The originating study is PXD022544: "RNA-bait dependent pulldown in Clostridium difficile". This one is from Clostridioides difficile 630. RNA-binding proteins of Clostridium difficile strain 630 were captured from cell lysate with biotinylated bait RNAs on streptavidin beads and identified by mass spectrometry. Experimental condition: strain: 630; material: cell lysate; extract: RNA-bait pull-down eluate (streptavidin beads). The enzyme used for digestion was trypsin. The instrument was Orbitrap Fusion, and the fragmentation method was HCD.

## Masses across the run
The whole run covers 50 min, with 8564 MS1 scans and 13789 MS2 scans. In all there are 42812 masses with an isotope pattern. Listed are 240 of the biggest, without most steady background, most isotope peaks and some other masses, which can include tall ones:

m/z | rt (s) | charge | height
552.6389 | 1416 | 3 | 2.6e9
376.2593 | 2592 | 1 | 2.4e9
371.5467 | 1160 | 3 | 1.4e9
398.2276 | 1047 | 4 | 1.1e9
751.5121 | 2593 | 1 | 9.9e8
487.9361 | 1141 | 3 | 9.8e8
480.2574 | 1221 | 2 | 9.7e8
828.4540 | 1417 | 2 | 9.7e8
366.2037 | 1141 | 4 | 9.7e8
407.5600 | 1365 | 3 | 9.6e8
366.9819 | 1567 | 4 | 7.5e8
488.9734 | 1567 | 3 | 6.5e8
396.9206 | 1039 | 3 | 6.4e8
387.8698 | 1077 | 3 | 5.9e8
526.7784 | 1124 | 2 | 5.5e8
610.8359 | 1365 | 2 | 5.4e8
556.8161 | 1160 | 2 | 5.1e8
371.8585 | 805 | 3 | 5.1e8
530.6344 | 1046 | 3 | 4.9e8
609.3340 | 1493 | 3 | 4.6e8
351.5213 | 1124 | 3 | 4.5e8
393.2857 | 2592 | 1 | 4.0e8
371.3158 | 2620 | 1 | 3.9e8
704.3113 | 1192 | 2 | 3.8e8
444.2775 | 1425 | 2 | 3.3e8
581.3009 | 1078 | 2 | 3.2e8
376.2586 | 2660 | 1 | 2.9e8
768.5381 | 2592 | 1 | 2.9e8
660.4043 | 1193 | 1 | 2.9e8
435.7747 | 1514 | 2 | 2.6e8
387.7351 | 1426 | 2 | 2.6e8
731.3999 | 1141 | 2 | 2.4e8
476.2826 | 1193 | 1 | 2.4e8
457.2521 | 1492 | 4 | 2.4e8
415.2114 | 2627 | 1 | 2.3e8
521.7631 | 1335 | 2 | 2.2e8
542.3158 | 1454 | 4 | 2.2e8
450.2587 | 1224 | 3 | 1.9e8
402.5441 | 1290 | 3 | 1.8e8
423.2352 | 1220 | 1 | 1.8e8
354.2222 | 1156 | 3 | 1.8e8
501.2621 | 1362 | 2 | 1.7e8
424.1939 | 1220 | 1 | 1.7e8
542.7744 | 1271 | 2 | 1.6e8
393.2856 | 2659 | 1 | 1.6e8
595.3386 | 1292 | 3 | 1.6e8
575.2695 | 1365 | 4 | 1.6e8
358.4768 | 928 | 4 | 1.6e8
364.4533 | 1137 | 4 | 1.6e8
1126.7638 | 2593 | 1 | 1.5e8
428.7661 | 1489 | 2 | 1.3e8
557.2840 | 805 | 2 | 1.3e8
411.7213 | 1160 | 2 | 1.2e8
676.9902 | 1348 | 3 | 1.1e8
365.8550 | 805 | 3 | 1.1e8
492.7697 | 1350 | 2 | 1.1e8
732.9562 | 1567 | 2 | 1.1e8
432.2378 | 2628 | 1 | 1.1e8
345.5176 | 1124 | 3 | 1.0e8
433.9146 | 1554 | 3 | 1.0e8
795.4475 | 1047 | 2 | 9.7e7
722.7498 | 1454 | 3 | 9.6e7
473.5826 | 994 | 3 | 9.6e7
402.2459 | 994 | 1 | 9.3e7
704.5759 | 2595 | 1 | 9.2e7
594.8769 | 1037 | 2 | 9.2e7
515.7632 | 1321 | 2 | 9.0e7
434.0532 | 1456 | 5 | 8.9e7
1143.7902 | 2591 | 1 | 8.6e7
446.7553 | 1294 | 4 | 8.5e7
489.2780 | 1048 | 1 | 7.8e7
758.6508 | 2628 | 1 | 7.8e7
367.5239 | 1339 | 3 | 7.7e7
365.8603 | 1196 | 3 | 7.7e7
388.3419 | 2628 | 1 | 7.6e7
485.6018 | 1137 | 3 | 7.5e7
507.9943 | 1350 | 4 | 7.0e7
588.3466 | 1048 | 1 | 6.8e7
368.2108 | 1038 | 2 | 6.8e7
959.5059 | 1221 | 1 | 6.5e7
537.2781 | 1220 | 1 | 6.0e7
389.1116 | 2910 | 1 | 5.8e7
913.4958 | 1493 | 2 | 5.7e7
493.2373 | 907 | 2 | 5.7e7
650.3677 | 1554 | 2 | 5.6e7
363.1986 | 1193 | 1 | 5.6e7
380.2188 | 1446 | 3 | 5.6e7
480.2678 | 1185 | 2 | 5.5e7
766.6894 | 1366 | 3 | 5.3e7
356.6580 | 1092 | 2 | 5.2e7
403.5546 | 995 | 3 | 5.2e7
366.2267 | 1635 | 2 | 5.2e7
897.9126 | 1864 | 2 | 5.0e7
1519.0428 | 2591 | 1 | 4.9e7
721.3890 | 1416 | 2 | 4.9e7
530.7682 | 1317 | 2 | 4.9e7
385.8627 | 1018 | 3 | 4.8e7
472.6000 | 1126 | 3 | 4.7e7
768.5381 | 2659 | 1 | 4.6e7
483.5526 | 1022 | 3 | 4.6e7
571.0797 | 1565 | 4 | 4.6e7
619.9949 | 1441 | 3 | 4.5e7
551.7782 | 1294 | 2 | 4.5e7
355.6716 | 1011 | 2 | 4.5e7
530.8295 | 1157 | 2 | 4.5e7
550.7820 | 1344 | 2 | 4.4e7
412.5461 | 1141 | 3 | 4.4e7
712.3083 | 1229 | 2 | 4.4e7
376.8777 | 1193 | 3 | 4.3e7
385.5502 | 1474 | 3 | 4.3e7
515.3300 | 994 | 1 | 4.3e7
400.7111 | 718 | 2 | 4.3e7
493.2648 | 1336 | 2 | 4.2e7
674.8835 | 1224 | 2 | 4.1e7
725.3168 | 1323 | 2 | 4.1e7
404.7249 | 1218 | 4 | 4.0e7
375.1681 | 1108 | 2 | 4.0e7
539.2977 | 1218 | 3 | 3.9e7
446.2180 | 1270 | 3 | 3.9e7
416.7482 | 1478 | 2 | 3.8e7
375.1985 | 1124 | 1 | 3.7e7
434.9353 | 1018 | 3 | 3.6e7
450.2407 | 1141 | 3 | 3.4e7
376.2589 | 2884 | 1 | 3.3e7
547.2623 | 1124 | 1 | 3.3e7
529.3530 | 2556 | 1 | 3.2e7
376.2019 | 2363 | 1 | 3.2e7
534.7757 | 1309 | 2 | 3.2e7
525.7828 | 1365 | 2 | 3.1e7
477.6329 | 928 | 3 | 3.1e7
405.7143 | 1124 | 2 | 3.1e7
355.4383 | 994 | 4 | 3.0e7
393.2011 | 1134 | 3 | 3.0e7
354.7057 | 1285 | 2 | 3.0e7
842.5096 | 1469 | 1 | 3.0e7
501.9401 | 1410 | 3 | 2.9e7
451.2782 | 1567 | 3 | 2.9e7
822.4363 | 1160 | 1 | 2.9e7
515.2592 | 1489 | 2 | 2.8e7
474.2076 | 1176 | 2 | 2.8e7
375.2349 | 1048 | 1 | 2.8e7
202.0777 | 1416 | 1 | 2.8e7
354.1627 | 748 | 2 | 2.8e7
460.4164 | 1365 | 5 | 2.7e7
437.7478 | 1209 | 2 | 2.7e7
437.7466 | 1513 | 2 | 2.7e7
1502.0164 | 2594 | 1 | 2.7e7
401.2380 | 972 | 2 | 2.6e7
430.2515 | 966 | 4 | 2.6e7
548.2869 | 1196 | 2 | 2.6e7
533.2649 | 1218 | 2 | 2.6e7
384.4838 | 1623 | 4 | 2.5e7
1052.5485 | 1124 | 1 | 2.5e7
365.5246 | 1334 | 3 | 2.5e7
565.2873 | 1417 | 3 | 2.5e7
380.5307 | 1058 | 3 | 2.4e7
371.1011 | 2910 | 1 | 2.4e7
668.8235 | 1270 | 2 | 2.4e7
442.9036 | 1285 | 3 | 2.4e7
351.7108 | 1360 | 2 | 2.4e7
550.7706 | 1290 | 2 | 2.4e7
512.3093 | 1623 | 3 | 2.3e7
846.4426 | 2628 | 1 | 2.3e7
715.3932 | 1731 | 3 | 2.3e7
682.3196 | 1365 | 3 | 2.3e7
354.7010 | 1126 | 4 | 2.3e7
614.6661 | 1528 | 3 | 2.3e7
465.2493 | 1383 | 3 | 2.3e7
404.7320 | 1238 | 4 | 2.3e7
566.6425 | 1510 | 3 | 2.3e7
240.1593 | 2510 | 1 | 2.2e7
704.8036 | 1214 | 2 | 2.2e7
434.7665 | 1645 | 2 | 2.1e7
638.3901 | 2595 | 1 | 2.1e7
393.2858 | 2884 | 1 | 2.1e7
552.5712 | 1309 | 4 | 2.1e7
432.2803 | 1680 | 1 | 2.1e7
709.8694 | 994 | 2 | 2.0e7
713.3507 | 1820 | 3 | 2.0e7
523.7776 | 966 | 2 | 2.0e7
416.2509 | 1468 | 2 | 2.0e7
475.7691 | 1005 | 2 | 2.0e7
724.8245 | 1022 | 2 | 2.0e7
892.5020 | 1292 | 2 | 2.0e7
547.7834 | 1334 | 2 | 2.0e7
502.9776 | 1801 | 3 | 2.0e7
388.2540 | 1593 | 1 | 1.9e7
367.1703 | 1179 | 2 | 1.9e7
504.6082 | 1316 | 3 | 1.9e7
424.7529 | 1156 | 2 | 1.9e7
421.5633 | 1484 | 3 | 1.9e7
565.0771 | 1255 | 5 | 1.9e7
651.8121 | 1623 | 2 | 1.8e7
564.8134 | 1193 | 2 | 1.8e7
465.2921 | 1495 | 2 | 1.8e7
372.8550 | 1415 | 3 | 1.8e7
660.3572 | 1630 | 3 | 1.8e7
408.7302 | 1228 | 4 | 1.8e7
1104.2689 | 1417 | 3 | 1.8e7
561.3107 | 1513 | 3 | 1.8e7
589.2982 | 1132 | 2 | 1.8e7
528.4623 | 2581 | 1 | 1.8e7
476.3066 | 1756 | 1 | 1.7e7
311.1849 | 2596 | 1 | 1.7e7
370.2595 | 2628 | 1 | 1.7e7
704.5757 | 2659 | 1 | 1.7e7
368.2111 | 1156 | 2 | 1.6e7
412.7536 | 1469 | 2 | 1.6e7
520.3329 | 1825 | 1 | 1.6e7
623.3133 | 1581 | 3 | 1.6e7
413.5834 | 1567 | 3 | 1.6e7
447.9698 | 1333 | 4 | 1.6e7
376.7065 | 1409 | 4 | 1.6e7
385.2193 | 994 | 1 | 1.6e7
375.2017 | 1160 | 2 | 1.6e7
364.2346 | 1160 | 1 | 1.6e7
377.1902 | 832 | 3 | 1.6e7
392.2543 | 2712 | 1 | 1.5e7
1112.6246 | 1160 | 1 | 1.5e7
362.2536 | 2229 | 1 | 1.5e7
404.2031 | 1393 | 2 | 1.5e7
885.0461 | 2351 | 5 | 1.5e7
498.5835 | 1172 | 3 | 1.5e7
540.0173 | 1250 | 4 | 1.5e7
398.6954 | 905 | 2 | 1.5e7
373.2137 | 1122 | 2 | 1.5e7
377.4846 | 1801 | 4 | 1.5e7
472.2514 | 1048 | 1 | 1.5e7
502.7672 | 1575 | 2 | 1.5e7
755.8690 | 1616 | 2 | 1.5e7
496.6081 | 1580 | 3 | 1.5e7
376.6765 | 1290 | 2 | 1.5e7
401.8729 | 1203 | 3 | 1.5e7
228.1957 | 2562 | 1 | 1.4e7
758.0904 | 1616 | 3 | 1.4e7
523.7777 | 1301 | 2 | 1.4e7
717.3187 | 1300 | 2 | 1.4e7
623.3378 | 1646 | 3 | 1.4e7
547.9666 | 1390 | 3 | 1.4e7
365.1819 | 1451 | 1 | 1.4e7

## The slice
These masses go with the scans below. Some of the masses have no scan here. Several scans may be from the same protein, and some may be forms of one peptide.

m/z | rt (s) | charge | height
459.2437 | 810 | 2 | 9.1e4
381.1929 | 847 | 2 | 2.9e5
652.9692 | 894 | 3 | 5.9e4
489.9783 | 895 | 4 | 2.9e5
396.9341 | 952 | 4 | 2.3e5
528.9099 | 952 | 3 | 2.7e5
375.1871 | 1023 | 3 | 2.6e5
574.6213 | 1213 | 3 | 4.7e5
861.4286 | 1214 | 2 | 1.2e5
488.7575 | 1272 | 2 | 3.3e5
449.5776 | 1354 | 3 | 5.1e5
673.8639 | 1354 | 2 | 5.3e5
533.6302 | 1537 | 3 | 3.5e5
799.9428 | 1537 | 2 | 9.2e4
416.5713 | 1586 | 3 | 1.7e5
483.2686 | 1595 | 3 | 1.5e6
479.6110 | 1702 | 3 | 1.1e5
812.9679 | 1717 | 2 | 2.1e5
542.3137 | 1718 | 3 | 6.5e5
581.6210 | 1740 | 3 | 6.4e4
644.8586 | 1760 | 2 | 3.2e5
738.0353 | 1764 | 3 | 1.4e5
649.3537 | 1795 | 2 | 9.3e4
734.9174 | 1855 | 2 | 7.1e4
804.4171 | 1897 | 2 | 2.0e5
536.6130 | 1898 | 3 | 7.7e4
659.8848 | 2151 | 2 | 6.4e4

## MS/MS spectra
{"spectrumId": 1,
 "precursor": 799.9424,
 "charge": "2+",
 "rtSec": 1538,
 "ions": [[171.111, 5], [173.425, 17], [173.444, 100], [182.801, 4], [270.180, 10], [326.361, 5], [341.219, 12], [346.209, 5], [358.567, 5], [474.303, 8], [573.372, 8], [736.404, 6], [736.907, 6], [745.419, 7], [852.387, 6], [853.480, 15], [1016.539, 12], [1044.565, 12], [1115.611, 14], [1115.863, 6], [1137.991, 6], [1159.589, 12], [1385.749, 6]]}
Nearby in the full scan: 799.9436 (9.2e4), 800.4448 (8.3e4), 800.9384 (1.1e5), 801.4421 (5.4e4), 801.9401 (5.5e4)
Explained peaks:
171.111 → b2
270.180 → b3
341.219 → b4
346.209 → y3
474.303 → y4
573.372 → y5
745.419 → y7
1044.565 → y10
1159.589 → y11
Hits:
  LGVAVDGIEGDVKAQK [99%]

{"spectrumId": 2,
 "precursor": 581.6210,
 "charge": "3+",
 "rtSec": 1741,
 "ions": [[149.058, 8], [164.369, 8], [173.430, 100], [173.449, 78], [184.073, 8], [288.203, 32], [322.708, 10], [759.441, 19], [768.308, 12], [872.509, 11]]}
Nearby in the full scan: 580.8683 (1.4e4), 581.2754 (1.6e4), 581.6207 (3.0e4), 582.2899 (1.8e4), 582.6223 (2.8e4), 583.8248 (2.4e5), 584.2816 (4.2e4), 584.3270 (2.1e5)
Explained peaks:
288.203 → y2
322.708 → y5++
759.441 → y6
872.509 → y7
Hits:
  M(+15.99)GIEM(+15.99)NYIDKLDLR [90%]

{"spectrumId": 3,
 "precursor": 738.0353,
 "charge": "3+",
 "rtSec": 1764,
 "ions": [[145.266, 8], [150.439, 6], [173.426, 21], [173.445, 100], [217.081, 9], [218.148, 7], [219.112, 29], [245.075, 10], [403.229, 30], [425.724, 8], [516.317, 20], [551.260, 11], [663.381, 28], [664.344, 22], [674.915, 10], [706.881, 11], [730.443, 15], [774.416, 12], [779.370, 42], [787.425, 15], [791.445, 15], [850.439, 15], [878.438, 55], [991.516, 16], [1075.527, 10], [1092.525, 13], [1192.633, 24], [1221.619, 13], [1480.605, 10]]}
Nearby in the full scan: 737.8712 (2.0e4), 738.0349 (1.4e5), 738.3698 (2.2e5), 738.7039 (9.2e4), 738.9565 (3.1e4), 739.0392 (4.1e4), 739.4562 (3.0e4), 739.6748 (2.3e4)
Explained peaks: -
Hits: no confident match
Part of the spectrum fits: LGEHNIDVLEGNEQFINAAK/3 at m/z 737.71, with y2 218.148, y4 403.229, y5 516.317, b5 551.260, y6 663.381, b6 664.344, b7 779.370, y7 791.445, b8 878.438, b9 991.516

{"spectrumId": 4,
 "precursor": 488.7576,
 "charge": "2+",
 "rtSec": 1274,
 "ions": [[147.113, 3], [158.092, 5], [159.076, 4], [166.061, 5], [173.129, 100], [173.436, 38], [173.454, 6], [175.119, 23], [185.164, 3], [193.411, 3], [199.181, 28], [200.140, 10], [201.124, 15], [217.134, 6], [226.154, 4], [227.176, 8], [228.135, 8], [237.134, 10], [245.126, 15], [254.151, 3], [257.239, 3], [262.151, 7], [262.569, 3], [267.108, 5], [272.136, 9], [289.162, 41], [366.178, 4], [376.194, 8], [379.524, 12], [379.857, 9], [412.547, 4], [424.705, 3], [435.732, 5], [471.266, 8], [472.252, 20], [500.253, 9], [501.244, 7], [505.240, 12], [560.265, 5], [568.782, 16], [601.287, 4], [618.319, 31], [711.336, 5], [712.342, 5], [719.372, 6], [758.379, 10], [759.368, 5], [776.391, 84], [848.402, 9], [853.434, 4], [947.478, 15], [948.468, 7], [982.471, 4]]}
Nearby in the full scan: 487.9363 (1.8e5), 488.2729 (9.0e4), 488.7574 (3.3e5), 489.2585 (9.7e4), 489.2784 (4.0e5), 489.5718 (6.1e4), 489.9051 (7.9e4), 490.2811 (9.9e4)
Explained peaks:
158.092 → y1-NH3
159.076 → int GT
173.129 → a2
175.119 → y1
201.124 → b2
245.126 → y2-NH3
262.151 → y2
376.194 → y3
505.240 → y4
601.287 → y5-NH3
618.319 → y5
719.372 → y6
758.379 → y7-H2O
759.368 → y7-NH3
776.391 → y7
Hits:
  SIGTLENSR [99%]

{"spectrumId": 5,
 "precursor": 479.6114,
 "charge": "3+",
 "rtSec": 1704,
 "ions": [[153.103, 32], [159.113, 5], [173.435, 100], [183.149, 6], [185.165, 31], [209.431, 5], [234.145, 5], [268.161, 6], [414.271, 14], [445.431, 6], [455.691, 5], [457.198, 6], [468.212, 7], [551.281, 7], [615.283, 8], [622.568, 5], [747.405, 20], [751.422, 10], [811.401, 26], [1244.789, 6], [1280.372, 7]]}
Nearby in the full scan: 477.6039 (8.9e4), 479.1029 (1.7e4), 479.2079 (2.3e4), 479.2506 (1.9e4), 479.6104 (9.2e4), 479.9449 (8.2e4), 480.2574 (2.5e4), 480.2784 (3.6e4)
Explained peaks:
185.165 → a2
234.145 → y2
414.271 → int VSVK
468.212 → y4
551.281 → y5-CH4SO
615.283 → y5
747.405 → y7-CH4SO
811.401 → y7
Hits:
  LVSVKVPVFSM(+15.99)SK [90%]

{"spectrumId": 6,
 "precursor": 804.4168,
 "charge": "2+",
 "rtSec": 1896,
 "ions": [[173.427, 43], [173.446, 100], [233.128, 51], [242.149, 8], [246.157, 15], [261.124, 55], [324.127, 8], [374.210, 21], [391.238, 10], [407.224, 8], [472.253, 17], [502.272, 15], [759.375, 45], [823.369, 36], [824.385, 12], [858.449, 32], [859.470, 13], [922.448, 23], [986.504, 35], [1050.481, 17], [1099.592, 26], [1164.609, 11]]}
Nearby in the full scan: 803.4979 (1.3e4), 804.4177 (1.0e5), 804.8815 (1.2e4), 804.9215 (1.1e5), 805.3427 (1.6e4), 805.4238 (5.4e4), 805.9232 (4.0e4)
Explained peaks:
246.157 → y2
472.253 → y4
759.375 → y7-CH4SO
823.369 → y7
858.449 → y8-CH4SO
922.448 → y8
986.504 → y9-CH4SO
1099.592 → y10-CH4SO
Hits:
  IAPYLQVGFM(+15.99)PEAR [90%]

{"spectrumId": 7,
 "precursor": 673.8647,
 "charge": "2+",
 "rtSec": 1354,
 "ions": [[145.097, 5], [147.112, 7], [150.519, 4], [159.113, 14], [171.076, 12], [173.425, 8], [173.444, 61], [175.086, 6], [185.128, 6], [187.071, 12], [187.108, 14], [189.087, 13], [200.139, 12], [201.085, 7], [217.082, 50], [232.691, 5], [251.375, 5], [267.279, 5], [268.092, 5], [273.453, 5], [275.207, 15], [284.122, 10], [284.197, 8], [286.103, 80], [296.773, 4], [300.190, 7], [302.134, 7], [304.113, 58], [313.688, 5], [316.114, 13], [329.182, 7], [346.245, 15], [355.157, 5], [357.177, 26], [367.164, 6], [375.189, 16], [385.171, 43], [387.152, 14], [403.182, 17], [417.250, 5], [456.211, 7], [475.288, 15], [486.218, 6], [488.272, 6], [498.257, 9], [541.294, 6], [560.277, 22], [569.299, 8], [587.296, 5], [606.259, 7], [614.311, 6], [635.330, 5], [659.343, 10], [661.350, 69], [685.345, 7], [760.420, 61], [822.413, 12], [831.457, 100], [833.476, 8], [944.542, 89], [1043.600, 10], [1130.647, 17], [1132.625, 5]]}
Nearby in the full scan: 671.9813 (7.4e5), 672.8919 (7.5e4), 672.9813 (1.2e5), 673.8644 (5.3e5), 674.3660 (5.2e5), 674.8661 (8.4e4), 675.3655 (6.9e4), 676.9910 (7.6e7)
Explained peaks:
147.112 → y1
159.113 → int SV-CO
185.128 → int LA
187.071 → int GE
187.108 → int SV
189.087 → a2
200.139 → int AK
201.085 → int EA
217.082 → b2
275.207 → y2
284.122 → int DSV-H2O
284.197 → int VLA
286.103 → b3-H2O
300.190 → int SVL
302.134 → int DSV
304.113 → b3
316.114 → int GEE
329.182 → int EAK
346.245 → y3
357.177 → int AVGE
375.189 → a4
385.171 → b4-H2O
387.152 → int GEEA
403.182 → b4
475.288 → y4
498.257 → b5-H2O
569.299 → b6-H2O
587.296 → b6
661.350 → y6
760.420 → y7
831.457 → y8
944.542 → y9
1043.600 → y10
1130.647 → y11
Hits:
  TDSVLAVGEEAKK [99%]

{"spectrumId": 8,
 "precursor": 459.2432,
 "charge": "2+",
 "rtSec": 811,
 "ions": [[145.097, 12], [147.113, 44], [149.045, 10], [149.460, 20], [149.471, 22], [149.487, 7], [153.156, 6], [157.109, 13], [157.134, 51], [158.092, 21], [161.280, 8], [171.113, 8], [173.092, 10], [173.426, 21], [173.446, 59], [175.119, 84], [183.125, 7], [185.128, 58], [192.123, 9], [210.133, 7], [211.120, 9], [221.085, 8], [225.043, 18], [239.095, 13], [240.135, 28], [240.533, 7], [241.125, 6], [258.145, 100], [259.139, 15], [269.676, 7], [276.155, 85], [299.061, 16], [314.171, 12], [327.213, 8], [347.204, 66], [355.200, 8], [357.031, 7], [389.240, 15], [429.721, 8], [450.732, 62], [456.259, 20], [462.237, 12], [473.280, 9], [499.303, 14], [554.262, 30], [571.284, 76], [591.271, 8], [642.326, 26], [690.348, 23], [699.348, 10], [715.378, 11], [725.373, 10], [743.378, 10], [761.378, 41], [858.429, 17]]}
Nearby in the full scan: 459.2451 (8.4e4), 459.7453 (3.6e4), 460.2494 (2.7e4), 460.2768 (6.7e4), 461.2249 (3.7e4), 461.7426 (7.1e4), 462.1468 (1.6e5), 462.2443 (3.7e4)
Explained peaks:
145.097 → int AT-CO
157.109 → y1-H2O
158.092 → y1-NH3
171.113 → int AV
173.092 → int AT
175.119 → y1
210.133 → b2-H2O
211.120 → b2-NH3
259.139 → y2-NH3
327.213 → b3
347.204 → y3
450.732 → parent-NH3++
456.259 → b4
462.237 → y4
554.262 → b5-NH3
571.284 → b5
591.271 → y5
642.326 → b6
690.348 → y6
715.378 → a7
743.378 → b7
761.378 → y7
Hits:
  RAVEDATR [99%]

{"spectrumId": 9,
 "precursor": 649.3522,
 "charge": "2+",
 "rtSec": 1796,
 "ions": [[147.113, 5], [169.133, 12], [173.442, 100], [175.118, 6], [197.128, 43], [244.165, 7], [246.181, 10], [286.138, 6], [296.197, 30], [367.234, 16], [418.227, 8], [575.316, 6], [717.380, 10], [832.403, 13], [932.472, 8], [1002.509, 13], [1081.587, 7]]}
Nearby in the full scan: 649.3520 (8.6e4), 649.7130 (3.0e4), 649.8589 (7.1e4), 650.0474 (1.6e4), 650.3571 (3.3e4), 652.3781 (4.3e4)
Explained peaks:
147.113 → y1
169.133 → a2
197.128 → b2
246.181 → y2
286.138 → int AVD
296.197 → b3
367.234 → b4
418.227 → y4
717.380 → y7
832.403 → y8
1002.509 → y10
Hits:
  (+26.02)-LGVAVDGIEGDVK [90%]

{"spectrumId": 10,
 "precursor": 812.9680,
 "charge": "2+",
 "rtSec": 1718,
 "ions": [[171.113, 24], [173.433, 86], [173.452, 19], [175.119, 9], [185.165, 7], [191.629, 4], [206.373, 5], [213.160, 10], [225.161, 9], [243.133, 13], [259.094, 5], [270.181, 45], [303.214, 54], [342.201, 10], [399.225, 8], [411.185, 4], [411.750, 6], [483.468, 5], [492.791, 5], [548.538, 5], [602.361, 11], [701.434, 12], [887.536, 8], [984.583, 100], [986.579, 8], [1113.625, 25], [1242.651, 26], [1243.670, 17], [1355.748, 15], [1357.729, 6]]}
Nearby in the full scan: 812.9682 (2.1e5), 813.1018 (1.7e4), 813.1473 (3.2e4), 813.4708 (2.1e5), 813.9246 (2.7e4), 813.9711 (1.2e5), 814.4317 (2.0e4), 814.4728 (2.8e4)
Explained peaks:
171.113 → b2
175.119 → y1
185.165 → int IV-CO
213.160 → int IV
243.133 → int LE
259.094 → int EE
270.181 → b3
303.214 → y2
342.201 → int VLE
399.225 → int VAID
492.791 → y9++
602.361 → y5
701.434 → y6
887.536 → y8
984.583 → y9
1113.625 → y10
1355.748 → y12
Hits:
  GIVLEEPSVVAIDKR [99%]

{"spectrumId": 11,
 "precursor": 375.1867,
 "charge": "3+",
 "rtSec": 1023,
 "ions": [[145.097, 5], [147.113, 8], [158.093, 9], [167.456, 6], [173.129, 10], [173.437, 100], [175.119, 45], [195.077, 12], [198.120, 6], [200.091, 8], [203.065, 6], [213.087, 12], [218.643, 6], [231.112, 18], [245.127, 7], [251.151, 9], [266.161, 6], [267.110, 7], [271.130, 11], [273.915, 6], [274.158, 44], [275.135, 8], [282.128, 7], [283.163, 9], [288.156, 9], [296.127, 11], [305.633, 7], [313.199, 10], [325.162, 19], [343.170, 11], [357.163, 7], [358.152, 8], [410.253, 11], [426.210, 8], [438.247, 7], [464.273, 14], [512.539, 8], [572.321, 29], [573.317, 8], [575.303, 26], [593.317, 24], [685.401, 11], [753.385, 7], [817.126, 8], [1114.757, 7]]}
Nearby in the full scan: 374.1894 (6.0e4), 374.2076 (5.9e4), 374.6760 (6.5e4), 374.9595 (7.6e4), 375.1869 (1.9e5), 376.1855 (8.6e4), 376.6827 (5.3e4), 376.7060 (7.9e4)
Explained peaks: -
Hits: unknown

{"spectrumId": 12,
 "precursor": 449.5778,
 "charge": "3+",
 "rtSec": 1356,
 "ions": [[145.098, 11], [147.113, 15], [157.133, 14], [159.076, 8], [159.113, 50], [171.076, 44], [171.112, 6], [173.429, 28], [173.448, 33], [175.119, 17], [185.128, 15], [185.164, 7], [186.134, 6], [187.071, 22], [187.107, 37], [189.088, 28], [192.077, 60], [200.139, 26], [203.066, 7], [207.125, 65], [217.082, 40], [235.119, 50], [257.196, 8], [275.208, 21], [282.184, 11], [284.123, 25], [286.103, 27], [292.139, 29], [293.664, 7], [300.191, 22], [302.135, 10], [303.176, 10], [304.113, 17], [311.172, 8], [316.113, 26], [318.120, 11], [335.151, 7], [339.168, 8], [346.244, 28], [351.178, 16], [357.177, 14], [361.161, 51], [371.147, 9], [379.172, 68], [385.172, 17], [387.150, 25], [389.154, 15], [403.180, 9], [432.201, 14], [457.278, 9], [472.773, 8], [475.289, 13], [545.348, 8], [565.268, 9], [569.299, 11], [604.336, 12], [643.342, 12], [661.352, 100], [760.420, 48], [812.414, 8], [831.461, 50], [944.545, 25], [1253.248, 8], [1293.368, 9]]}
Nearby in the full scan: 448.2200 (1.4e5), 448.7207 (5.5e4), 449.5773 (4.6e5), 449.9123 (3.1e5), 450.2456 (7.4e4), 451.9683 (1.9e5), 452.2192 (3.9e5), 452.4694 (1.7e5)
The same neutral mass as scan 7, at another charge and at about the same time. The peaks in common include scan 7's y1, y2, y3, y4, y6, y7, y8 and y9.
Explained peaks:
147.113 → y1
189.088 → a2
217.082 → b2
257.196 → y2-H2O
275.208 → y2
282.184 → int SVL-H2O
284.123 → int DSV-H2O
286.103 → b3-H2O
293.664 → y5-H2O++
300.191 → int SVL
302.135 → int DSV
304.113 → b3
316.113 → int GEE
346.244 → y3
357.177 → int AVGE
385.172 → b4-H2O
387.150 → int GEEA
403.180 → b4
457.278 → y4-H2O
472.773 → y9++
475.289 → y4
569.299 → b6-H2O
604.336 → y5
643.342 → y6-H2O
661.352 → y6
760.420 → y7
831.461 → y8
944.545 → y9
Hits:
  TDSVLAVGEEAKK [99%]

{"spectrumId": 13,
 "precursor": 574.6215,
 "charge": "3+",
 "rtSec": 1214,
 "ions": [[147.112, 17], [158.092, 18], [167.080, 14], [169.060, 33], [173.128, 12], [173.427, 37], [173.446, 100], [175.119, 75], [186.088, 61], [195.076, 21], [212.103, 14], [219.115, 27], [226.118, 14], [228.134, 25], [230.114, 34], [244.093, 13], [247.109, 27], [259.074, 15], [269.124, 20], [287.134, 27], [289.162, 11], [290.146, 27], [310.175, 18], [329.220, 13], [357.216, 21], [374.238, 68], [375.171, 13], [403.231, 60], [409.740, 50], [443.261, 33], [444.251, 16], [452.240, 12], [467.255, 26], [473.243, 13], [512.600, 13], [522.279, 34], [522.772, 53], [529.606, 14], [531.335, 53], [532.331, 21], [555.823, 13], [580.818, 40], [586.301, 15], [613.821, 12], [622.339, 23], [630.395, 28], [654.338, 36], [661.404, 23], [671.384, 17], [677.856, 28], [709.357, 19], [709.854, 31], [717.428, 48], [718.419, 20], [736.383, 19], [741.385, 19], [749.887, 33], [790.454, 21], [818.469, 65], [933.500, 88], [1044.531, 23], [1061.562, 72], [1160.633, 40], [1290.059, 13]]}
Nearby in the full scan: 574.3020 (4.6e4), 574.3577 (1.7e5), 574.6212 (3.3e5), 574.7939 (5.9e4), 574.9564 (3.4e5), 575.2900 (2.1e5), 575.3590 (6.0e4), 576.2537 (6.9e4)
Explained peaks:
158.092 → a2
169.060 → b2-NH3
175.119 → y1
186.088 → b2
212.103 → int TQ-H2O
228.134 → int VQ
230.114 → int TQ
244.093 → int QD
269.124 → b3-H2O
287.134 → b3
290.146 → y2
357.216 → int KID
375.171 → int QM(+15.99)V
403.231 → y3
409.740 → y7++
467.255 → y8++
522.279 → y9-H2O++
522.772 → y9-NH3++
580.818 → y10++
622.339 → y11-CH4SO++
630.395 → y5
654.338 → y11++
709.357 → y12-H2O++
709.854 → y12-NH3++
717.428 → y6
818.469 → y7
933.500 → y8
1044.531 → y9-NH3
1061.562 → y9
1160.633 → y10
Hits:
  ANTQM(+15.99)VQDTSVKIDR [99%]

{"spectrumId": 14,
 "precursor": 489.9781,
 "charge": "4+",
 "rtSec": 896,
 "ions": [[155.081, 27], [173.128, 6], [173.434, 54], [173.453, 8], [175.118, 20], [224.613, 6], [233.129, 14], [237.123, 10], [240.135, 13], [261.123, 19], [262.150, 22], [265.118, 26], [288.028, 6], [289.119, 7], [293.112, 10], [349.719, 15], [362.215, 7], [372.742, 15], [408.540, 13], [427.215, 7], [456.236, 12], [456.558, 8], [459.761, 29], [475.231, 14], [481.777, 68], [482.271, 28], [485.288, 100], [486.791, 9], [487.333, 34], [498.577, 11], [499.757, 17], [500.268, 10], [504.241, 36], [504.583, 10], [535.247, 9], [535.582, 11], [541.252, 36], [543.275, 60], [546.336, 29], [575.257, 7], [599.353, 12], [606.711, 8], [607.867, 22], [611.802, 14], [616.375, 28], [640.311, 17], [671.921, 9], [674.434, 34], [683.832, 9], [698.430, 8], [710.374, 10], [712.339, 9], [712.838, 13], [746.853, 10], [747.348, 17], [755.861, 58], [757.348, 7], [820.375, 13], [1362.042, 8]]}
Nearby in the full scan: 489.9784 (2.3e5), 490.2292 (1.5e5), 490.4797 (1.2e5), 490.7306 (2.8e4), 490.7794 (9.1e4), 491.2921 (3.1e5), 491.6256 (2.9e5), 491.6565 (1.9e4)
Explained peaks:
155.081 → b2
175.118 → y1
262.150 → y2
427.215 → y12+++
456.236 → y8++
475.231 → y14+++
499.757 → y9++
504.241 → y15+++
543.275 → y10++
611.802 → y11++
640.311 → y12++
683.832 → y13++
712.339 → y14++
712.838 → y14++ M+1
746.853 → y15-H2O++
747.348 → y15-NH3++
755.861 → y15++
820.375 → y16++
Hits:
  GPYESGSGHSSGLGHRESR [99%]

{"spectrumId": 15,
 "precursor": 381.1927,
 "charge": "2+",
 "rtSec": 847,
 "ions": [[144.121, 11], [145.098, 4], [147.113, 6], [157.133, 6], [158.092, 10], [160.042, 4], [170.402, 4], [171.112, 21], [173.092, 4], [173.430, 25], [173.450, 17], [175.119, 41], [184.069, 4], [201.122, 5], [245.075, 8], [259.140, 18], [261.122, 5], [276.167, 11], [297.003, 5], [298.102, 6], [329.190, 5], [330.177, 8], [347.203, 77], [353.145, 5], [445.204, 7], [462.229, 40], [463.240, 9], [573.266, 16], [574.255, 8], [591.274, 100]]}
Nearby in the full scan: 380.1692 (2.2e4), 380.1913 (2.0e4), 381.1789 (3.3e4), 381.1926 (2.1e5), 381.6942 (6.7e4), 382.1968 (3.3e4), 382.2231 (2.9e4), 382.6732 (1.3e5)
Compared with scan 8, this peptide measures about 156.10 Da lighter. Shared peaks include scan 8's y1, y3, y4 and y5. Shifted by that mass: that scan's b3 to 171.112 (b2 here).
Explained peaks:
145.098 → int AT-CO
158.092 → y1-NH3
171.112 → b2
173.092 → int AT
175.119 → y1
245.075 → int ED
259.140 → y2-NH3
276.167 → y2
329.190 → y3-H2O
330.177 → y3-NH3
347.203 → y3
445.204 → y4-NH3
462.229 → y4
573.266 → y5-H2O
591.274 → y5
Hits:
  AVEDATR [99%]

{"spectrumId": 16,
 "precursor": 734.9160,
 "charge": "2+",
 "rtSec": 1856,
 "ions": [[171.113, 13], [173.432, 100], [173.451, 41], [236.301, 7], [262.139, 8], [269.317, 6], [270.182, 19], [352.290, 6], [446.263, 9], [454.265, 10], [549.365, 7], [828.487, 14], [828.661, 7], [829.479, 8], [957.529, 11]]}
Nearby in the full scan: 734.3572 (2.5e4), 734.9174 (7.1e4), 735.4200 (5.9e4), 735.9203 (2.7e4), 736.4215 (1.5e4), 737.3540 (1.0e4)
Relative to scan 10, this peptide measures about 156.10 Da lighter. The peaks in common include that scan's b2 and b3. Shifted by that mass: that scan's y5 to 446.263 (y4 here), y9 to 828.487 (y8 here), y10 to 957.529 (y9 here).
Explained peaks:
171.113 → b2
262.139 → y2
270.182 → b3
446.263 → y4
454.265 → int PSVVA
828.487 → y8
957.529 → y9
Hits:
  GIVLEEPSVVAIDK [90%]

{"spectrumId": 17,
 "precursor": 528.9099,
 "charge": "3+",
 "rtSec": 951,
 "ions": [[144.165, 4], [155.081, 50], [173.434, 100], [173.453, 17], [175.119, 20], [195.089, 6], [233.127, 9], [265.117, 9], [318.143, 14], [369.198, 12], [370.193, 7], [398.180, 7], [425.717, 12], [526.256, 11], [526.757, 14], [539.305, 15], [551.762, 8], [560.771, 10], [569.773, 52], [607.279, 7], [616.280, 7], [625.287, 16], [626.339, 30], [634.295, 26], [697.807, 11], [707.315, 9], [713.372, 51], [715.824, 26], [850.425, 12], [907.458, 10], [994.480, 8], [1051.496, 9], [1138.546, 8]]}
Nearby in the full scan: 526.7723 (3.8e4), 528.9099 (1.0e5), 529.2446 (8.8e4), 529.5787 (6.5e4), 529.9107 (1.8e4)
Against scan 14, the neutral mass is about 372.18 Da lighter. Shared peaks include scan 14's b2 and y1. Moved by the same mass, divided by the ion's charge: that scan's y11++ to 425.717 (y8++ here), y14++ to 526.256 (y11++ here), y15++ to 569.773 (y12++ here), y16++ to 634.295 (y13++ here).
Explained peaks:
155.081 → b2
175.119 → y1
195.089 → int GH
318.143 → b3
369.198 → y3
425.717 → y8++
526.256 → y11++
526.757 → y11++ M+1
539.305 → y5
560.771 → y12-H2O++
569.773 → y12++
625.287 → y13-H2O++
626.339 → y6
634.295 → y13++
707.315 → y14-NH3++
713.372 → y7
715.824 → y14++
850.425 → y8
907.458 → y9
994.480 → y10
1051.496 → y11
1138.546 → y12
Hits:
  GPYESGSGHSSGLGHR [99%]

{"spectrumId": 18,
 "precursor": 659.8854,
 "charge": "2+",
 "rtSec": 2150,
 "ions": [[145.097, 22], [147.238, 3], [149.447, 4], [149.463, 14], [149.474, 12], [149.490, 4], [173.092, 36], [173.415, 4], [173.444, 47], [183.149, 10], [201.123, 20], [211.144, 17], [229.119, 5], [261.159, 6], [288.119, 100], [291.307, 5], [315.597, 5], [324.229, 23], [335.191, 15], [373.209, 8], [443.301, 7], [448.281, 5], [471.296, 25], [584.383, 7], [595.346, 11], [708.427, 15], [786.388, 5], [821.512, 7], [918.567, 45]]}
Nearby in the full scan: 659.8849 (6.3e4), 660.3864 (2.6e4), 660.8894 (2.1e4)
Explained peaks:
145.097 → a2
173.092 → b2
183.149 → int IP-CO
201.123 → int DI-CO
211.144 → int IP
229.119 → int DI
261.159 → int IF
288.119 → b3
324.229 → int IPI
335.191 → y3
448.281 → y4
471.296 → int PIIF
584.383 → int PIIFI
595.346 → y5
708.427 → y6
821.512 → y7
918.567 → y8
Hits:
  TADIPIIFITSK [99%]

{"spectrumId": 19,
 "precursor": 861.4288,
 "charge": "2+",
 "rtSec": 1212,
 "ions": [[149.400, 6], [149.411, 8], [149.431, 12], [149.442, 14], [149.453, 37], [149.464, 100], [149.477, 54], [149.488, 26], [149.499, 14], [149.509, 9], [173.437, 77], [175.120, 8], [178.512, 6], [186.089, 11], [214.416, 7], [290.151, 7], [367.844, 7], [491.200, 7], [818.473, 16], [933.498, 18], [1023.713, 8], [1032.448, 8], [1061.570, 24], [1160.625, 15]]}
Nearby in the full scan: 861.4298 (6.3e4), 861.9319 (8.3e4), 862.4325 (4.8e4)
Same neutral mass as scan 13, in a different charge state and at about the same time. Recurring here: that scan's b2, y1, y2, y7, y8, y9 and y10.
Explained peaks:
175.120 → y1
186.089 → b2
290.151 → y2
818.473 → y7
933.498 → y8
1061.570 → y9
1160.625 → y10
Hits:
  ANTQM(+15.99)VQDTSVKIDR [99%]

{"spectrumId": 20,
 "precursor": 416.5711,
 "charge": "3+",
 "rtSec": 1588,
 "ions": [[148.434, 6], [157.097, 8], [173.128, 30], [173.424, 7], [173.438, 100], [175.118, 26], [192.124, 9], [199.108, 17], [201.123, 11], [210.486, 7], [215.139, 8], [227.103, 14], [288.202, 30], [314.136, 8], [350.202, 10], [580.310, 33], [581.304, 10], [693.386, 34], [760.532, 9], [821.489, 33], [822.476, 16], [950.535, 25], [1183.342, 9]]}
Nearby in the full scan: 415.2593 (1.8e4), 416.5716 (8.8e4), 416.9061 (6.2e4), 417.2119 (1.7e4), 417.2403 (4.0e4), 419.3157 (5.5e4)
Explained peaks:
173.128 → a2
175.118 → y1
199.108 → int PE-CO
201.123 → b2
227.103 → int PE
288.202 → y2
314.136 → int SPE
580.310 → y4
693.386 → y5
821.489 → y6
950.535 → y7
Hits:
  ISPEKLYELR [99%]

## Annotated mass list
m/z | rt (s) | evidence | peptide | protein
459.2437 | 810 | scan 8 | RAVEDATR | mreB1
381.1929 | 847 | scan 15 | AVEDATR | mreB1
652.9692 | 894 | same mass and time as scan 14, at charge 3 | GPYESGSGHSSGLGHRESR | HRNR of Homo sapiens, a contaminant
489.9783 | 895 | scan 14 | GPYESGSGHSSGLGHRESR | HRNR of Homo sapiens, a contaminant
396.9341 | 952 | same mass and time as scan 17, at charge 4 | GPYESGSGHSSGLGHR | HRNR of Homo sapiens, a contaminant
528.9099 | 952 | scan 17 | GPYESGSGHSSGLGHR | HRNR of Homo sapiens, a contaminant
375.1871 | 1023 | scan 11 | no label | -
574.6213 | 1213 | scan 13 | ANTQM(+15.99)VQDTSVKIDR | Oxidoreductase (Q186H7)
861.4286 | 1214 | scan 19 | ANTQM(+15.99)VQDTSVKIDR | Oxidoreductase (Q186H7)
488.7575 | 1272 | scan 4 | SIGTLENSR | mcsB
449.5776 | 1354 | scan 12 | TDSVLAVGEEAKK | mreB1
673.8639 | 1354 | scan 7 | TDSVLAVGEEAKK | mreB1
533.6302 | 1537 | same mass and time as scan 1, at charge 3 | LGVAVDGIEGDVKAQK | Oxidoreductase (Q186H7)
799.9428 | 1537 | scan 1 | LGVAVDGIEGDVKAQK | Oxidoreductase (Q186H7)
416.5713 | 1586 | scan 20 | ISPEKLYELR | carB1
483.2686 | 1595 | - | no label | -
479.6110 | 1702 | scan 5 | LVSVKVPVFSM(+15.99)SK | carB1
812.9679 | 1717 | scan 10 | GIVLEEPSVVAIDKR | mreB1
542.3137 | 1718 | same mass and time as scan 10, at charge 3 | GIVLEEPSVVAIDKR | mreB1
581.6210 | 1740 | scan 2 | M(+15.99)GIEM(+15.99)NYIDKLDLR | mcsB
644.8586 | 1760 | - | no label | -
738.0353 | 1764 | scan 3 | no label | -
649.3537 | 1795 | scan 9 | (+26.02)-LGVAVDGIEGDVK | Oxidoreductase (Q186H7)
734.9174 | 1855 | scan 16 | GIVLEEPSVVAIDK | mreB1
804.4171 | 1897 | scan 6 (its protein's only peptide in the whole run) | IAPYLQVGFM(+15.99)PEAR | tcdA (rests on one peptide)
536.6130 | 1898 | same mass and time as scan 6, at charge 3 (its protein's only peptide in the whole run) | IAPYLQVGFM(+15.99)PEAR | tcdA (rests on one peptide)
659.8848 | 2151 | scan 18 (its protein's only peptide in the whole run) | TADIPIIFITSK | Stage 0 sporulation protein A homolog (Q188Y2) (rests on one peptide)

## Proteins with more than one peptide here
- Scans 1, 9, 13 and 19: 3 peptides of Oxidoreductase (CD630_16230, Q186H7). These scans cover residues 656-671 and 693-707 of its 843 residues.
- Scans 2 and 4: 2 peptides of Protein-arginine kinase (mcsB, Q18CB0). These scans cover residues 254-262 and 278-291 of its 341 residues.
- Scans 5 and 20: 2 peptides of Carbamoyl phosphate synthase large chain (carB1, Q181J0). These scans cover residues 504-513 and 883-895 of its 1068 residues.
- Scans 7, 8, 10, 12, 15 and 16: 5 peptides of Cell shape-determining protein MreB (mreB1, Q18CM0). These scans cover residues 23-50 and 115-122 of its 339 residues.
- Scans 14 and 17: 2 peptides of Hornerin (HRNR, Q86YZ3, Homo sapiens), a common contaminant. These scans cover residues 1038-1056 of its 2850 residues.